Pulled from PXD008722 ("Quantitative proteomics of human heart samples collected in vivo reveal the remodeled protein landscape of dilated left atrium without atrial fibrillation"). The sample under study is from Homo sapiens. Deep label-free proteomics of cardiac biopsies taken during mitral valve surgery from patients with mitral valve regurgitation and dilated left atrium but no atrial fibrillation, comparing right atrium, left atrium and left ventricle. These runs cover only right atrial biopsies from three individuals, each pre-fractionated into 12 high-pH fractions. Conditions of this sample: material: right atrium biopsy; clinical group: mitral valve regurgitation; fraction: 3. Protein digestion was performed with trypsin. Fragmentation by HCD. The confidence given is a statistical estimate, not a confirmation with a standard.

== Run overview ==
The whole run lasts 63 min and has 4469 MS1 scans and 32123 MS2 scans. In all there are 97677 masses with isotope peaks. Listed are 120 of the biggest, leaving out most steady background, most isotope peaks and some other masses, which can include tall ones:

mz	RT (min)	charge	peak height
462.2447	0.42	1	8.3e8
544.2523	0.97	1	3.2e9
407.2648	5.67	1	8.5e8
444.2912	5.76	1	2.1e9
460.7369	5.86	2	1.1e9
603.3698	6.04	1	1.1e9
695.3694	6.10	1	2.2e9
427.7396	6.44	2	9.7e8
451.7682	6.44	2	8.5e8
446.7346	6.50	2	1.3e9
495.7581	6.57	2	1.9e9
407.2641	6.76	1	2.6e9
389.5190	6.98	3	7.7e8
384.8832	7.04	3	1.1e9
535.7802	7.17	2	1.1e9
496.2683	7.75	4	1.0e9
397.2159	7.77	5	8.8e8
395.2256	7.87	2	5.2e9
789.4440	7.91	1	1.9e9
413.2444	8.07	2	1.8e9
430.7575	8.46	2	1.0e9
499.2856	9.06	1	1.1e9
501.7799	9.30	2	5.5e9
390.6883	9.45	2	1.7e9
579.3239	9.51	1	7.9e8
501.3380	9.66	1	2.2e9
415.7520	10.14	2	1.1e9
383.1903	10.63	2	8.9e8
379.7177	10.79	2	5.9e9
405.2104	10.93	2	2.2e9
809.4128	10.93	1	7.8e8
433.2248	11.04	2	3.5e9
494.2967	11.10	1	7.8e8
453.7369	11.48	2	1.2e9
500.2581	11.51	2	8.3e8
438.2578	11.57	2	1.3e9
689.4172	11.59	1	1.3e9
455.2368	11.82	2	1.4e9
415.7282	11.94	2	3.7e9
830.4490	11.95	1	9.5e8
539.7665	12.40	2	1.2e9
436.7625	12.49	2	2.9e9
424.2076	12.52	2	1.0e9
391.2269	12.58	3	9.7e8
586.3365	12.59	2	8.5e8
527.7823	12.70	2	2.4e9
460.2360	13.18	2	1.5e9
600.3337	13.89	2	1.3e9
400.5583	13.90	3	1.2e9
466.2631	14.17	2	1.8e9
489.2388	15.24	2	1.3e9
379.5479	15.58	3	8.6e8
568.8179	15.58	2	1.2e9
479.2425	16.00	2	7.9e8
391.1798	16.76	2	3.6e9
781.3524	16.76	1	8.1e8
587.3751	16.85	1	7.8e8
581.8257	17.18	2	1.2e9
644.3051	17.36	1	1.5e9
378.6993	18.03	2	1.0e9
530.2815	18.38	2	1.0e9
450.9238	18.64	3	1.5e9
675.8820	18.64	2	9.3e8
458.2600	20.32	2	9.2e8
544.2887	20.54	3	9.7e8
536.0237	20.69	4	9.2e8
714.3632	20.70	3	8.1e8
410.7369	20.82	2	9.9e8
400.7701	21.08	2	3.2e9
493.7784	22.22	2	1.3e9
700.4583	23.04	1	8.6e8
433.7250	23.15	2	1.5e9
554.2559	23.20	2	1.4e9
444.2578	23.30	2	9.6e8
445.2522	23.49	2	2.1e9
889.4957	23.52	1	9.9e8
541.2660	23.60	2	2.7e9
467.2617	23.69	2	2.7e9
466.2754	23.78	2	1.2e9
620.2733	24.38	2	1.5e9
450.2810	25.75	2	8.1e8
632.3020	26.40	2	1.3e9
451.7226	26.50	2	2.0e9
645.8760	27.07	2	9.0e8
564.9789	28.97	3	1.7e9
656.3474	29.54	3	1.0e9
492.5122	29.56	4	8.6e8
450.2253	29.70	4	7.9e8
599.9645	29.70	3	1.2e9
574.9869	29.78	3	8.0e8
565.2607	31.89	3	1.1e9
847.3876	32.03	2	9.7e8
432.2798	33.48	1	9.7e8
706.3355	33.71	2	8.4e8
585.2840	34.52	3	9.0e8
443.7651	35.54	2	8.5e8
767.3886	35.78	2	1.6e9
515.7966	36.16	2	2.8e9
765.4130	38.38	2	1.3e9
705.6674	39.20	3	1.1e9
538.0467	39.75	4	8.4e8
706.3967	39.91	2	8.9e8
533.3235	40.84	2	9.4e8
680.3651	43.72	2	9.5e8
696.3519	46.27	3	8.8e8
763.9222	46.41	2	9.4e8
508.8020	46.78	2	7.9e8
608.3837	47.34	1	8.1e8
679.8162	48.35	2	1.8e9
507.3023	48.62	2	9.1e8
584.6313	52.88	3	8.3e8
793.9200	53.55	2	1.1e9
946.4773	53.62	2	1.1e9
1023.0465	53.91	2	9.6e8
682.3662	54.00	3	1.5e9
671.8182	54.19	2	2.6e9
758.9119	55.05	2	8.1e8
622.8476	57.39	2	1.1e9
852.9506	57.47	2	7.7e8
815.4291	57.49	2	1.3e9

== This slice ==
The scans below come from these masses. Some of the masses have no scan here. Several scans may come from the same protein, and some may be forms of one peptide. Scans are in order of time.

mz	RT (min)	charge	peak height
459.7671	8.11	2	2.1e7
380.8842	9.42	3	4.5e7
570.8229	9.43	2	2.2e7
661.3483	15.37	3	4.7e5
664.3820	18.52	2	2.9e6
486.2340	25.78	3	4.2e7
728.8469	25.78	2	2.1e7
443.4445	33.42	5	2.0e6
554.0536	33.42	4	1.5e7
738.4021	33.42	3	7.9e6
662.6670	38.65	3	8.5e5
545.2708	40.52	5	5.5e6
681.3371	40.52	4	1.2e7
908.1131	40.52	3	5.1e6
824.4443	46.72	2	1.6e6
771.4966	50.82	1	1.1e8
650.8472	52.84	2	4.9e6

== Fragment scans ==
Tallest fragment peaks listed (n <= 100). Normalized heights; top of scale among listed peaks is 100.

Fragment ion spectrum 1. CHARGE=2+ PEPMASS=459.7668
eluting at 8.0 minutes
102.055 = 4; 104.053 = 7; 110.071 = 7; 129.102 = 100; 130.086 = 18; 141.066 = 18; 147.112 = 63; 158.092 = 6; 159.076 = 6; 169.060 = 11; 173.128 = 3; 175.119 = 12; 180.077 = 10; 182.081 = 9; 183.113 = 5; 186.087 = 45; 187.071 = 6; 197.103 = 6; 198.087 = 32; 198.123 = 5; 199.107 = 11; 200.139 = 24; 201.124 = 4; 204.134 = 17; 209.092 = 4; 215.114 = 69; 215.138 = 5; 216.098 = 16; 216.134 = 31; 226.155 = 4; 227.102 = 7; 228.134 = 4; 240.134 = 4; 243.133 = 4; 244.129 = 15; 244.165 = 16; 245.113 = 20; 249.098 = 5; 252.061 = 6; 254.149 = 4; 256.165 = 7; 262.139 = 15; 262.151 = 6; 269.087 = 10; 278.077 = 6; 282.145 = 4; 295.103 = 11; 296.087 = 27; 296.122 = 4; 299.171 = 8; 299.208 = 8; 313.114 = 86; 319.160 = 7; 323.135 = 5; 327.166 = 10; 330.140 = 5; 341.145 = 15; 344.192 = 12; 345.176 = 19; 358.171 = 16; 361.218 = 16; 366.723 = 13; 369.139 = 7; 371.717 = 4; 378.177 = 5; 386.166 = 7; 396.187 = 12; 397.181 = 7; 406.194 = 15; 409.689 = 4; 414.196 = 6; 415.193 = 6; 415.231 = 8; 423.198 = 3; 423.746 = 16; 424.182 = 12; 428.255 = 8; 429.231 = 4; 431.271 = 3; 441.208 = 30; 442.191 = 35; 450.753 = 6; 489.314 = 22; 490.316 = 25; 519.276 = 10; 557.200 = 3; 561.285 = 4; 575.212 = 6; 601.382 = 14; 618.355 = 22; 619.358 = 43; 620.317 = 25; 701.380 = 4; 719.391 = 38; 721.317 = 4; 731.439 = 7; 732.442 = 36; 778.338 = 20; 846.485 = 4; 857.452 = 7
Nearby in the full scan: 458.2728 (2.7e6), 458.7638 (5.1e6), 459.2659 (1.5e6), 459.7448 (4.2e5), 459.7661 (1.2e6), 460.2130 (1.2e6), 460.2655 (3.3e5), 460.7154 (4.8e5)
Interpreted peaks:
y1 147.112
y2 204.134
y3 319.160
y4 406.194
y5 519.276
y6 620.317
y7 719.391
b2 200.139
b3 299.208
y1-H2O 129.102
y1-NH3 130.086
y7-H2O 701.380
b2-NH3 183.113
Peptide: AKVTISDGK
P(correct): 99%
Source protein: E3 ubiquitin-protein ligase UBR4 (UBR4, Q5T4S7)

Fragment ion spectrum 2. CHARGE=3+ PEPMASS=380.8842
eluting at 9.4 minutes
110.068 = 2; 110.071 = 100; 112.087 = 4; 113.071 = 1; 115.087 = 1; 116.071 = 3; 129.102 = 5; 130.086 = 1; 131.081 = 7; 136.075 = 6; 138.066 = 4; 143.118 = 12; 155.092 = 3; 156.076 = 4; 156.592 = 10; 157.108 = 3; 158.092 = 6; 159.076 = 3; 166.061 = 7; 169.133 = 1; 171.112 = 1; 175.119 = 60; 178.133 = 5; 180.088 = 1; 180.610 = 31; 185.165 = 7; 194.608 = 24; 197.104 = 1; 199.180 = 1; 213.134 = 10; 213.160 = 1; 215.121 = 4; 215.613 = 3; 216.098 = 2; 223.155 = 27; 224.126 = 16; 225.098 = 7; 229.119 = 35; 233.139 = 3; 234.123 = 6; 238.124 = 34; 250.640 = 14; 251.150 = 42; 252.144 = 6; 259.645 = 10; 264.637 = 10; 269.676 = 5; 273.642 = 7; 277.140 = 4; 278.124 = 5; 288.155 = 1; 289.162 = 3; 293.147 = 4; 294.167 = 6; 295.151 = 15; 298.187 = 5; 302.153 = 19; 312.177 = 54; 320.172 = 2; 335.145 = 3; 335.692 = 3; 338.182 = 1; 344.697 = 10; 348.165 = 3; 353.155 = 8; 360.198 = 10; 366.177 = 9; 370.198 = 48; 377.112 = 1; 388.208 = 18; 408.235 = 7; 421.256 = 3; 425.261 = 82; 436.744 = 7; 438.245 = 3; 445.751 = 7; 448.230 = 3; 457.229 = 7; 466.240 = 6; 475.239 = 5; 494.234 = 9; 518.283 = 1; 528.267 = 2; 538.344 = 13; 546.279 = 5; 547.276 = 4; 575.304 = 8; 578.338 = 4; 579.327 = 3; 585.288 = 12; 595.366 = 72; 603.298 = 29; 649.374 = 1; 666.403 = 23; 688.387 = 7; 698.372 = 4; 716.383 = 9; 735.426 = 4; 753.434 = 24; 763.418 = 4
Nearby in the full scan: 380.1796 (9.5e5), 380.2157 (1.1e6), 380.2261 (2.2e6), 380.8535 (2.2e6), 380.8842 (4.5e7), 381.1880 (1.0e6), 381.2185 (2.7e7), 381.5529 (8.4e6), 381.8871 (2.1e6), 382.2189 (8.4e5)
Interpreted peaks:
y1 175.119
y2 312.177
y2²⁺ 156.592
y3 425.261
y3²⁺ 213.134
y4 538.344
y4²⁺ 269.676
y5 595.366
y5²⁺ 298.187
y6 666.403
y7 753.434
y8²⁺ 445.751
b2 251.150
b3 388.208
b3²⁺ 194.608
b4 475.239
b4²⁺ 238.124
b5 546.279
b5²⁺ 273.642
b6 603.298
b6²⁺ 302.153
b7 716.383
y1-H2O 157.108
y1-NH3 158.092
y2-H2O 294.167
y2-NH3 295.151
y3-NH3 408.235
y5-NH3 578.338
y6-NH3 649.374
y7-H2O 735.426
y8-H2O²⁺ 436.744
b2-H2O 233.139
b3-H2O 370.198
b4-H2O 457.229
b4-H2O²⁺ 229.119
b5-H2O 528.267
b5-H2O²⁺ 264.637
b6-H2O 585.288
b6-H2O²⁺ 293.147
b7-H2O 698.372
a2 223.155
a5 518.283
a6 575.304
a7 688.387
internal SA-CO 131.081
internal GI-CO 143.118
internal SA 159.076
internal GI 171.112
internal HS-CO 197.104
internal SAG 216.098
internal HS 225.098
internal LHS-H2O 320.172
internal LHS 338.182
internal HSAG 353.155
internal GIIH 421.256
imm. H 110.071
imm. R-NH3 112.087
Peptide: HLHSAGIIHR
P(correct): 99%
Source protein: Mitogen-activated protein kinase 9 (MAPK9, P45984) (or a close relative)

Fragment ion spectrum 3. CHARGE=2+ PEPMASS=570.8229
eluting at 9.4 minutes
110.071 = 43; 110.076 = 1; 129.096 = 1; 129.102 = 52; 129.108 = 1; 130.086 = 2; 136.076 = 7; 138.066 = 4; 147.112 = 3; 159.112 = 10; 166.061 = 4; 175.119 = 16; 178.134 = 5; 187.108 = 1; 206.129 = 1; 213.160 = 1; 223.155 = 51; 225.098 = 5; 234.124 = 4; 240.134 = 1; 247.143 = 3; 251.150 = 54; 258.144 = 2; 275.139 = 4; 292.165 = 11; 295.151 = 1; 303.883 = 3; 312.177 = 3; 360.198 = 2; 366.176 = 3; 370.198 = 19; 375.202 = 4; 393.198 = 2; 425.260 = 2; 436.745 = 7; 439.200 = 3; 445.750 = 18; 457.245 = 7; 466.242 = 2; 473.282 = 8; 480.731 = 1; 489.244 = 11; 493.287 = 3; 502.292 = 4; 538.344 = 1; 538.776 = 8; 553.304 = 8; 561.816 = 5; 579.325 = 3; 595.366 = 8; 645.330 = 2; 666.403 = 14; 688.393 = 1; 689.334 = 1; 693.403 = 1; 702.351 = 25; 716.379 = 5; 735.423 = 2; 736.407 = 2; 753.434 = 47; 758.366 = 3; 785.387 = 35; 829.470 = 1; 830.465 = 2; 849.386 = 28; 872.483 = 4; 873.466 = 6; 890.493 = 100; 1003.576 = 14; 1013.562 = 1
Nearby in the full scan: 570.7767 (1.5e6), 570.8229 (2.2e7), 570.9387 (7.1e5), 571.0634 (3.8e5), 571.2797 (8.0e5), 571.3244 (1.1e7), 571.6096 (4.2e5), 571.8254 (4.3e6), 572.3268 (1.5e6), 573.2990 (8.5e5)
Same neutral mass as scan 2, at another charge and at about the same time. The peaks in common include scan 2's y1, y2, y3, y4, y5, y6, y7 and y8²⁺.
Interpreted peaks:
y1 175.119
y2 312.177
y3 425.260
y4 538.344
y5 595.366
y6 666.403
y7 753.434
y8 890.493
y8²⁺ 445.750
y9 1003.576
y9²⁺ 502.292
b2 251.150
b7 716.379
b8 829.470
y2-NH3 295.151
y7-H2O 735.423
y7-NH3 736.407
y8-H2O 872.483
y8-NH3 873.466
y8-H2O²⁺ 436.745
y9-H2O²⁺ 493.287
b3-H2O 370.198
a2 223.155
parent-H2O²⁺ 561.816
internal HS 225.098
imm. H 110.071
Peptide: HLHSAGIIHR
P(correct): 99%
Source protein: Mitogen-activated protein kinase 9 (MAPK9, P45984) (or a close relative)

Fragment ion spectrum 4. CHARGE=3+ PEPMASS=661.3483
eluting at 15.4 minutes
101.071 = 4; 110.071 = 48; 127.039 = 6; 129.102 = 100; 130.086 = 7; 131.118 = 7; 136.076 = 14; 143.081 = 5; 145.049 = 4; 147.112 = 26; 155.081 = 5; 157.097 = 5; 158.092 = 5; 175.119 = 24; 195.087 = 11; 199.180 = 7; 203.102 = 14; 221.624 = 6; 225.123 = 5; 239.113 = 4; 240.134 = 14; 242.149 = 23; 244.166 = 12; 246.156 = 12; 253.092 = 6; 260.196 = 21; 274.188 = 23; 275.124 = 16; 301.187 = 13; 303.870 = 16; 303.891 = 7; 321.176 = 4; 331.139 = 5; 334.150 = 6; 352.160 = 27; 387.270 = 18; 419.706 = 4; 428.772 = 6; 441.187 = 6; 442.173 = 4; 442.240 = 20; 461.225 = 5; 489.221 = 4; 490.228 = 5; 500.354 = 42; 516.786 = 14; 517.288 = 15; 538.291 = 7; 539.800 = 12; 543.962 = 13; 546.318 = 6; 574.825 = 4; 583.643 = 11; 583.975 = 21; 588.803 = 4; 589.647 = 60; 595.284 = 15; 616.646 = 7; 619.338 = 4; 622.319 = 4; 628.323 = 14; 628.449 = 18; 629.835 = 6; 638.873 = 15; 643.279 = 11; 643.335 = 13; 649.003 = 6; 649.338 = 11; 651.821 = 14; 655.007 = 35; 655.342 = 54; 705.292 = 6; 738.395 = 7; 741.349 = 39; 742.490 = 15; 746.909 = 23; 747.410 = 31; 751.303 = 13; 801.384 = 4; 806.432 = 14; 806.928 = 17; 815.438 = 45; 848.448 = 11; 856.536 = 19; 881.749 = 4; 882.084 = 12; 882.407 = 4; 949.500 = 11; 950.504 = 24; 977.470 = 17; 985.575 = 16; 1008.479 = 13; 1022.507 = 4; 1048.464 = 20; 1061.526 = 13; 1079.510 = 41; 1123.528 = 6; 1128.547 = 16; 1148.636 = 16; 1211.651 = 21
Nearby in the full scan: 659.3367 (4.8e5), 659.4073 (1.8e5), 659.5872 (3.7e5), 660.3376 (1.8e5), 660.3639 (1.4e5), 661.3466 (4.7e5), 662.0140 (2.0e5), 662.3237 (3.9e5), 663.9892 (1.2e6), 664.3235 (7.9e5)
Interpreted peaks:
y1 175.119
y2 274.188
y3 387.270
y4 500.354
y5 628.449
y6 742.490
y7 856.536
y7²⁺ 428.772
y8 985.575
y9 1148.636
y9²⁺ 574.825
y10²⁺ 638.873
y12²⁺ 746.909
y13²⁺ 815.438
y13³⁺ 543.962
y14³⁺ 589.647
b3 352.160
b4 489.221
b6 705.292
b12²⁺ 741.349
y1-NH3 158.092
y12-NH3²⁺ 738.395
y13-H2O²⁺ 806.432
y13-NH3²⁺ 806.928
b3-H2O 334.150
a4 461.225
parent-H2O³⁺ 655.007
parent-NH3³⁺ 655.342
imm. H 110.071
imm. Y 136.076
y12²⁺ isotope 747.410
Peptide: VDHHTDKYENNKLIVR as its M+1 isotope
P(correct): 99%
Source protein: Coagulation factor XIII A chain (F13A1, P00488)

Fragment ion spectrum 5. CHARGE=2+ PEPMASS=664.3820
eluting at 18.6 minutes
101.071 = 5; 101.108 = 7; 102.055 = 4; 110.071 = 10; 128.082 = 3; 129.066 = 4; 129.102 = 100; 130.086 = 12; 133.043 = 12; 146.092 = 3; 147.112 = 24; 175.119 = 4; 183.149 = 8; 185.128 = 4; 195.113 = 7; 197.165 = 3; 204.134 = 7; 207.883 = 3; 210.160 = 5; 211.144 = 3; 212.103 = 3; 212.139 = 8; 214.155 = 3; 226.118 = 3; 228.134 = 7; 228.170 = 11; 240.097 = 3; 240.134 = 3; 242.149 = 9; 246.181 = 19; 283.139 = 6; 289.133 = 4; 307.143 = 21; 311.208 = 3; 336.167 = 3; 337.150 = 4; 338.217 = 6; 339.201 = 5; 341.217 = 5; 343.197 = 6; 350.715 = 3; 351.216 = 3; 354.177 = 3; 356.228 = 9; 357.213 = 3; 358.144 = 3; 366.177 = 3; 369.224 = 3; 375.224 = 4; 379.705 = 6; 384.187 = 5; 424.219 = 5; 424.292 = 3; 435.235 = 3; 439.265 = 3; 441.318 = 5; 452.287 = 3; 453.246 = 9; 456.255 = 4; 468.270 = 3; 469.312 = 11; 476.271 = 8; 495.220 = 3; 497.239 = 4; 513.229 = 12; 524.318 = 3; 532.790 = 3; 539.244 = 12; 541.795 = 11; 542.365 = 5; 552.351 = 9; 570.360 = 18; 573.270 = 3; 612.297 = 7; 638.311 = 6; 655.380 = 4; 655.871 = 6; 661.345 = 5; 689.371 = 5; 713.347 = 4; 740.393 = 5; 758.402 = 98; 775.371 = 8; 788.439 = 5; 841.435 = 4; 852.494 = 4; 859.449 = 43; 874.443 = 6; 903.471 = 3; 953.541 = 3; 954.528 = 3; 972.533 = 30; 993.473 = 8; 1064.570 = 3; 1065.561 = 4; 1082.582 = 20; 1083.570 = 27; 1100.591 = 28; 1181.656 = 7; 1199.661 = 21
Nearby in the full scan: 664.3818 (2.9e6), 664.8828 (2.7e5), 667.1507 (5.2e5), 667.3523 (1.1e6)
Interpreted peaks:
y1 147.112
y2 246.181
y3 375.224
y4 476.271
y6 661.345
y7 758.402
y7²⁺ 379.705
y8 859.449
y9 972.533
y10 1100.591
y11 1199.661
b2 228.170
b3 356.228
b4 469.312
b5 570.360
b8 852.494
b9 953.541
b10 1082.582
b10²⁺ 541.795
b11 1181.656
y1-H2O 129.102
y1-NH3 130.086
y3-H2O 357.213
y7-H2O 740.393
y8-H2O 841.435
y9-H2O 954.528
y10-NH3 1083.570
b2-H2O 210.160
b2-NH3 211.144
b3-H2O 338.217
b3-NH3 339.201
b4-NH3 452.287
b5-H2O 552.351
b9-H2O²⁺ 468.270
b10-H2O 1064.570
b10-NH3 1065.561
b10-H2O²⁺ 532.790
a1 101.108
a4 441.318
a5 542.365
parent-H2O²⁺ 655.380
parent-NH3²⁺ 655.871
internal QL-CO 214.155
internal VQ 228.134
internal QL 242.149
internal PGQ 283.139
internal VQL 341.217
internal QLT 343.197
internal TPGQ 384.187
internal PGQTE 513.229
internal PGQTEV 612.297
imm. Q 101.071
imm. E 102.055
Peptide: KVQLTPGQTEVK
P(correct): 99%
Source protein: E3 ubiquitin-protein ligase UBR4 (UBR4, Q5T4S7)
Another precursor seems to contribute: QQPPNSFSQQHSETQGAEKPDPESSHSPPR (5+, m/z 663.71): y1 175.119, b3 354.177, y3 369.224, y4 456.255, y9 993.473

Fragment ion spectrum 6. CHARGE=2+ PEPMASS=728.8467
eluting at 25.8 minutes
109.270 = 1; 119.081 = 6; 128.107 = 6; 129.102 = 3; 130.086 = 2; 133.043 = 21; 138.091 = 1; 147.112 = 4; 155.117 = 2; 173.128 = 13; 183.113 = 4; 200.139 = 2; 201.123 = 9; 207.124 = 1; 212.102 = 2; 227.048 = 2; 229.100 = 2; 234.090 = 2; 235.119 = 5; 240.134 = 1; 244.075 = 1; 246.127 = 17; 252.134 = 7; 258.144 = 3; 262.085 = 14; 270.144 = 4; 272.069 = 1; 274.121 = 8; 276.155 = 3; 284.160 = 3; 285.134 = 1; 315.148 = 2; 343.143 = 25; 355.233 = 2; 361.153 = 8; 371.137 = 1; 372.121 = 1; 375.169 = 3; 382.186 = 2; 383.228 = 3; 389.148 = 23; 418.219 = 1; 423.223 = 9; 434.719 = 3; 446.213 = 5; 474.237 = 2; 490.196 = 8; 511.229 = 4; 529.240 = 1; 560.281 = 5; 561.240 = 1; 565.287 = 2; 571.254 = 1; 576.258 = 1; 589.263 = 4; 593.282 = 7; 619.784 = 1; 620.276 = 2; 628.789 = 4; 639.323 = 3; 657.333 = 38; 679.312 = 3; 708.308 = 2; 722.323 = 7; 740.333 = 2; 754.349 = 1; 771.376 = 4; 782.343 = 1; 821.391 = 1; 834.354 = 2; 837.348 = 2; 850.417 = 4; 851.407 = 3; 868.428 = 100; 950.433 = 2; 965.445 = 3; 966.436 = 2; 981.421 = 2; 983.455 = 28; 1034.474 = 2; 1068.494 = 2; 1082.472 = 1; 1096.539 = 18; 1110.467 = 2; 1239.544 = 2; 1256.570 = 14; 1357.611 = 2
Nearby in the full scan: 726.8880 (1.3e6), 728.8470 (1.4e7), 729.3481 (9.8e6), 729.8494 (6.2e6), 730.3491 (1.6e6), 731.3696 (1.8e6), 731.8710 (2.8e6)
Interpreted peaks:
y1 147.112
y2 276.155
y3 423.223
y4 560.281
y5 657.333
y6 771.376
y7 868.428
y7²⁺ 434.719
y8 983.455
y9 1096.539
y10 1256.570
y10²⁺ 628.789
y11 1357.611
y11²⁺ 679.312
b2 201.123
b3 361.153
b4 474.237
b5 589.263
b9 1034.474
y1-H2O 129.102
y1-NH3 130.086
y2-H2O 258.144
y5-H2O 639.323
y6-NH3 754.349
y7-H2O 850.417
y7-NH3 851.407
y8-H2O 965.445
y8-NH3 966.436
y10-NH3 1239.544
y10-H2O²⁺ 619.784
y10-NH3²⁺ 620.276
b2-H2O 183.113
b3-H2O 343.143
b5-H2O 571.254
b7-H2O 782.343
a2 173.128
internal PH-CO 207.124
internal PN 212.102
internal TC(+57.02)-CO 234.090
internal PH 235.119
internal TC(+57.02)-H2O 244.075
internal C(+57.02)L-CO 246.127
internal TC(+57.02) 262.085
internal C(+57.02)L 274.121
internal HF 285.134
internal TC(+57.02)L 375.169
internal PHF 382.186
internal C(+57.02)LD 389.148
internal PNPH 446.213
internal TC(+57.02)LD 490.196
internal PHFE 511.229
internal PNPHF 593.282
internal PNPHFE 722.323
imm. C(cam) 133.043
Peptide: VTC(+57.02)LDPNPHFEK
P(correct): 99%
Source protein: Thiol S-methyltransferase TMT1B (TMT1B, Q6UX53)

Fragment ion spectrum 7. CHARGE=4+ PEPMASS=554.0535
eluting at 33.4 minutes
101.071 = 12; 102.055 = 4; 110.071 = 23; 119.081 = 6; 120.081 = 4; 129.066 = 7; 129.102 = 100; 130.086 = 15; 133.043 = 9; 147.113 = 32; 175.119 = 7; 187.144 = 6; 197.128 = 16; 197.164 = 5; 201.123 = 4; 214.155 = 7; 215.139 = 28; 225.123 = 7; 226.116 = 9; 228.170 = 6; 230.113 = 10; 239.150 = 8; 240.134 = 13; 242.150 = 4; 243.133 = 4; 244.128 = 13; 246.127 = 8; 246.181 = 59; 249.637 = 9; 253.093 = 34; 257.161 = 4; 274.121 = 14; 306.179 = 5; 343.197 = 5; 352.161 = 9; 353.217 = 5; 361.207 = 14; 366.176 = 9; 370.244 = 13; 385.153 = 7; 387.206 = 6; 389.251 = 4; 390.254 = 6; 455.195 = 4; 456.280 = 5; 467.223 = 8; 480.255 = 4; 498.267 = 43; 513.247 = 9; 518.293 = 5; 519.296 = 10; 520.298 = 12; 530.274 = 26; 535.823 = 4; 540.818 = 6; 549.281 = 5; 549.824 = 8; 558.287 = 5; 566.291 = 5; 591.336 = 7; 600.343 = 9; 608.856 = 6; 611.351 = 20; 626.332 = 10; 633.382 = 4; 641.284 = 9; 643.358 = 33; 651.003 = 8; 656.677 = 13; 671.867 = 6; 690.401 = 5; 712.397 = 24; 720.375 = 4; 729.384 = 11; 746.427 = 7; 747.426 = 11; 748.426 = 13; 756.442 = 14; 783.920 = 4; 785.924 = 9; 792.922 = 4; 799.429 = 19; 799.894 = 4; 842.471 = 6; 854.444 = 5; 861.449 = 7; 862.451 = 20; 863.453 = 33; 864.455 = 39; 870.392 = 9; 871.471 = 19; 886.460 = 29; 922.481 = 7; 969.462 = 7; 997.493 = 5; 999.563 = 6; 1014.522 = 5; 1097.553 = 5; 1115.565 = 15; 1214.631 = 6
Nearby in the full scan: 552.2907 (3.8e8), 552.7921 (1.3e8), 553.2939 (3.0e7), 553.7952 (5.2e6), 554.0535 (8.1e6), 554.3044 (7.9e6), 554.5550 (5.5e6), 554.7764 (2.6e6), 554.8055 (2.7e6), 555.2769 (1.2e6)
Interpreted peaks:
y1 147.113
y2 246.181
y3 361.207
y4 498.267
y4²⁺ 249.637
y5 611.351
y5²⁺ 306.179
y6 712.397
y7 799.429
y8 886.460
y9 1014.522
y10 1115.565
y10²⁺ 558.287
y11 1214.631
y12²⁺ 671.867
y13²⁺ 729.384
y14²⁺ 785.924
y15²⁺ 842.471
y16²⁺ 922.481
b2 257.161
b3 370.244
b4 530.274
b5 643.358
b6 756.442
b7 871.471
b8 999.563
b9²⁺ 549.824
b10²⁺ 600.343
b17³⁺ 656.677
y1-H2O 129.102
y1-NH3 130.086
y2-H2O 228.170
y3-H2O 343.197
y4-H2O 480.255
y9-NH3 997.493
y10-H2O 1097.553
y10-H2O²⁺ 549.281
y13-H2O²⁺ 720.375
b2-H2O 239.150
b2-NH3 240.134
b2-H2O²⁺ 120.081
b3-NH3 353.217
b4-NH3 513.247
b5-NH3 626.332
b7-NH3 854.444
b9-H2O²⁺ 540.818
b10-H2O²⁺ 591.336
b14-H2O²⁺ 792.922
internal TI-CO 187.144
internal TI-H2O 197.128
internal VT 201.123
internal QI-CO 214.155
internal TI 215.139
internal TQ 230.113
internal QI 242.150
internal DK 244.128
internal IC(+57.02)-CO 246.127
internal HD 253.093
internal IC(+57.02) 274.121
internal HDV 352.161
internal IHD 366.176
internal IC(+57.02)I 387.206
internal LDKV 456.280
internal TIHD 467.223
imm. Q 101.071
imm. H 110.071
imm. C(cam) 133.043
Peptide: KQIC(+57.02)ILDKVTQSSTIHDVK
P(correct): 99%
Source protein: Trans-2,3-enoyl-CoA reductase-like (TECRL, Q5HYJ1)

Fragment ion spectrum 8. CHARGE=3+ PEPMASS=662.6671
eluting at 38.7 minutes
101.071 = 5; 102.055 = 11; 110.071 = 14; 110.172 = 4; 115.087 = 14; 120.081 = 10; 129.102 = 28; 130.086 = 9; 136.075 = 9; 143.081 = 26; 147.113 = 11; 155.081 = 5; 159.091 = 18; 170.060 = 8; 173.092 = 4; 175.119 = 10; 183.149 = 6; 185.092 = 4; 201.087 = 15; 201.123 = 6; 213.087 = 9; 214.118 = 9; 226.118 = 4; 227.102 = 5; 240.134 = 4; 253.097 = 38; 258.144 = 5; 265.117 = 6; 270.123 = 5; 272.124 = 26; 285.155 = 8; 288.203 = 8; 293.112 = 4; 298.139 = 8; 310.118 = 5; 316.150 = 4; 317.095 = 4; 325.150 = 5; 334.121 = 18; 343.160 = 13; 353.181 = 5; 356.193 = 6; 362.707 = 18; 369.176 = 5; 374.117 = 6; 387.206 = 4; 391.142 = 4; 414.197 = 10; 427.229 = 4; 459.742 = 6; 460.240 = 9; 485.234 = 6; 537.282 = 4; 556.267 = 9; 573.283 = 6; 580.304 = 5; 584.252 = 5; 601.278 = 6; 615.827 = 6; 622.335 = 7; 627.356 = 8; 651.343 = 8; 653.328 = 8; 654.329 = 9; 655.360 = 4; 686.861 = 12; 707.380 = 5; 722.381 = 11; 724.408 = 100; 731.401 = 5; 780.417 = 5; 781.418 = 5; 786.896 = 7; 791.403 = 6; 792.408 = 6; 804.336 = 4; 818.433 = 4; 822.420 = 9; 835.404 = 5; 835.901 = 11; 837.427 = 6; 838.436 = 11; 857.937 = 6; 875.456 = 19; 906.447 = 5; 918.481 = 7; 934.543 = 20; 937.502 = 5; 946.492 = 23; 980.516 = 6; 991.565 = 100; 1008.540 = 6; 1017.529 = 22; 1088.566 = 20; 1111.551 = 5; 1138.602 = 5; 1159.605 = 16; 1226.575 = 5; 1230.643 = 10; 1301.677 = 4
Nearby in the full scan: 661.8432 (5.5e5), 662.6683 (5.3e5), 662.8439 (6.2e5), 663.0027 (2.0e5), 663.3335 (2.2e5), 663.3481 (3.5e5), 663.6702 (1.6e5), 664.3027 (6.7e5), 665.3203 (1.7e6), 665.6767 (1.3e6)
Interpreted peaks:
y1 175.119
y6 731.401
y7 818.433
y8 875.456
y9 946.492
y10 1017.529
y11 1088.566
y12 1159.605
y12²⁺ 580.304
y13 1230.643
y13²⁺ 615.827
y14 1301.677
y14²⁺ 651.343
y15²⁺ 686.861
y16²⁺ 722.381
y17²⁺ 786.896
y18²⁺ 822.420
y19²⁺ 857.937
b2 143.081
b3 272.124
b4 343.160
b5 414.197
b21²⁺ 906.447
b4-H2O 325.150
a2 115.087
internal AAA 214.118
internal AAAA 285.155
imm. E 102.055
Peptide: AAEAAEAAAAAAAAGSGKLEER
P(correct): 99%
Source protein: Zinc finger TRAF-type-containing protein 1 (ZFTRAF1, P0DTL6)

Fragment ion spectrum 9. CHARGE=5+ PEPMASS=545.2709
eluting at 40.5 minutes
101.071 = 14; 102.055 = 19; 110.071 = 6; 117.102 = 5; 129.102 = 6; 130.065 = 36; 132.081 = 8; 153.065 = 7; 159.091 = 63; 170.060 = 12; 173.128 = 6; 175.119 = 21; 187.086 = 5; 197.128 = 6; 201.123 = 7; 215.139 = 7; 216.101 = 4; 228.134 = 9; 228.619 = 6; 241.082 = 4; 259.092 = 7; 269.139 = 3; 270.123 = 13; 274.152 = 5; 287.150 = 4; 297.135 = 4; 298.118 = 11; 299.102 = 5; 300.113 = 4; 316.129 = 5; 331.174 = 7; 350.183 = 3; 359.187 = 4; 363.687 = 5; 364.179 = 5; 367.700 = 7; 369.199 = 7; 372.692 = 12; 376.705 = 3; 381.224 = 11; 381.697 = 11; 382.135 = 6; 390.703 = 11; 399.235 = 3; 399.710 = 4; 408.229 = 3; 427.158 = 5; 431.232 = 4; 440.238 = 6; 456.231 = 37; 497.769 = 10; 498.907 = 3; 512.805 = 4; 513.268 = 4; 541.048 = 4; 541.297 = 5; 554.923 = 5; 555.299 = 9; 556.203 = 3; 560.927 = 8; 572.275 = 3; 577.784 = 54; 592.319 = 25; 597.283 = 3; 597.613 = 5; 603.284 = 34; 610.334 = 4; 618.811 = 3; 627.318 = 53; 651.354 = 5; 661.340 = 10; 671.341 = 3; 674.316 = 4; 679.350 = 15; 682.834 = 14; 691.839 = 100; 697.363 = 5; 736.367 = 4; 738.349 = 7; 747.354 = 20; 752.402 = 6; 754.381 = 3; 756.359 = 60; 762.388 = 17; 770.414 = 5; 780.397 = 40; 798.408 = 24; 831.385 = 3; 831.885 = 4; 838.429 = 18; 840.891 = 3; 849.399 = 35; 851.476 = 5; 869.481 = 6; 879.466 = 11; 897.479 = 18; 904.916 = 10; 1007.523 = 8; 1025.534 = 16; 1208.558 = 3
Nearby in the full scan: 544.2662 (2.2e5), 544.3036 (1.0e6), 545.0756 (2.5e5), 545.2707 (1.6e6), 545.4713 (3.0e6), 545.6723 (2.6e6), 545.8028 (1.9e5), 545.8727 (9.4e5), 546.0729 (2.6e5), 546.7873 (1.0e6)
Interpreted peaks:
y1 175.119
y3 369.199
y4 456.231
y4²⁺ 228.619
y5 555.299
y7 838.429
y8²⁺ 497.769
y9²⁺ 577.784
y10²⁺ 627.318
y11²⁺ 691.839
y12²⁺ 756.359
y13²⁺ 849.399
b3 399.235
b5 610.334
b6 697.363
b7 798.408
b7²⁺ 399.710
b8 897.479
b9 1025.534
b9²⁺ 513.268
y11-H2O²⁺ 682.834
y12-H2O²⁺ 747.354
y13-NH3²⁺ 840.891
y14-NH3²⁺ 904.916
b3-H2O 381.224
b5-H2O 592.319
b6-H2O 679.350
b7-H2O 780.397
b7-H2O²⁺ 390.703
b8-H2O 879.466
b8-H2O²⁺ 440.238
b9-H2O 1007.523
a1 102.055
a2 215.139
a7 770.414
a8 869.481
internal TV-CO 173.128
internal TV 201.123
internal VQ 228.134
internal EE-H2O 241.082
internal EE 259.092
internal WE-H2O 298.118
internal WE 316.129
imm. Q 101.071
imm. H 110.071
imm. W 159.091
Peptide: EIRPNSTVQWEEVC(+57.02)RPWVSGHR
P(correct): 99%
Source protein: Coagulation factor XIII A chain (F13A1, P00488)

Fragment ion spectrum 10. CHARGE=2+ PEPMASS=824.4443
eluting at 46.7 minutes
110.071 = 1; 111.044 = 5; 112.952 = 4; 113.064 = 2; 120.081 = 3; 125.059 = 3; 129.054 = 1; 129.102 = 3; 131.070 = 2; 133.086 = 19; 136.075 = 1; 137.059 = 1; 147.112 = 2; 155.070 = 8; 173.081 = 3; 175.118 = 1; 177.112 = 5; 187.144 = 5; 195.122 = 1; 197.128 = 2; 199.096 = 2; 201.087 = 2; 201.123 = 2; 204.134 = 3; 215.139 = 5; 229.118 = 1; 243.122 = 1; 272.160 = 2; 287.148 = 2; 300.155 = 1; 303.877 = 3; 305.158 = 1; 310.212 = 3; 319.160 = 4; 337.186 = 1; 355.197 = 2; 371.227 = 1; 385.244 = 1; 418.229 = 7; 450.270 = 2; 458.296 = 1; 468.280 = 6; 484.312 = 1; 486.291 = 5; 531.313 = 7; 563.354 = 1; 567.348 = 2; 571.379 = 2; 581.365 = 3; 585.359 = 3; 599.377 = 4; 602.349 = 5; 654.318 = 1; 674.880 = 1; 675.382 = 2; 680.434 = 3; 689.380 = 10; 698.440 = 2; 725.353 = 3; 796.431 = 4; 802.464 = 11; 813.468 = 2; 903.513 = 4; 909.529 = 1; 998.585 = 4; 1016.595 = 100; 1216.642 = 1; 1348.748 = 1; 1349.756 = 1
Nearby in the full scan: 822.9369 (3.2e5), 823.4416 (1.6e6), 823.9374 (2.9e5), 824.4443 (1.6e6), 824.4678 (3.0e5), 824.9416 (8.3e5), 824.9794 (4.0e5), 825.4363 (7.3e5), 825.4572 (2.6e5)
Interpreted peaks: nothing assigned
Peptide: none found

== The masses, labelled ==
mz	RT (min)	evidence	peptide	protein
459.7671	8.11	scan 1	AKVTISDGK	UBR4
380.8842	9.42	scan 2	HLHSAGIIHR	MAPK9 (or a close relative)
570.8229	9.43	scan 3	HLHSAGIIHR	MAPK9 (or a close relative)
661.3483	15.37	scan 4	VDHHTDKYENNKLIVR as its M+1 isotope	F13A1
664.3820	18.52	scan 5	KVQLTPGQTEVK	UBR4
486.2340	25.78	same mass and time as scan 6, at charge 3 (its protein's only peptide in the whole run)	VTC(+57.02)LDPNPHFEK	TMT1B (rests on one peptide)
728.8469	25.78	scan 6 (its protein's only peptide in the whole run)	VTC(+57.02)LDPNPHFEK	TMT1B (rests on one peptide)
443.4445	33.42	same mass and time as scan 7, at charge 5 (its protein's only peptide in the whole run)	KQIC(+57.02)ILDKVTQSSTIHDVK	TECRL (rests on one peptide)
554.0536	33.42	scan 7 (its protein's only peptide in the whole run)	KQIC(+57.02)ILDKVTQSSTIHDVK	TECRL (rests on one peptide)
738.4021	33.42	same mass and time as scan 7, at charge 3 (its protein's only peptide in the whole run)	KQIC(+57.02)ILDKVTQSSTIHDVK	TECRL (rests on one peptide)
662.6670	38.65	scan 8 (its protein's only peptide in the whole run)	AAEAAEAAAAAAAAGSGKLEER	ZFTRAF1 (rests on one peptide)
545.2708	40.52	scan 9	EIRPNSTVQWEEVC(+57.02)RPWVSGHR	F13A1
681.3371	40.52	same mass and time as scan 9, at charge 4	EIRPNSTVQWEEVC(+57.02)RPWVSGHR	F13A1
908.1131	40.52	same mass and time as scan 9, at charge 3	EIRPNSTVQWEEVC(+57.02)RPWVSGHR	F13A1
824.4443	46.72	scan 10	unknown	-
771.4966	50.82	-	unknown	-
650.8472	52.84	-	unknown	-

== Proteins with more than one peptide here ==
- Scans 1 and 5: 2 peptides of E3 ubiquitin-protein ligase UBR4 (UBR4, Q5T4S7). These scans cover residues 1768-1776 and 3617-3628 of its 5183 residues.
- Scans 4 and 9: 2 peptides of Coagulation factor XIII A chain (F13A1, P00488). These scans cover residues 63-78 and 683-704 of its 732 residues.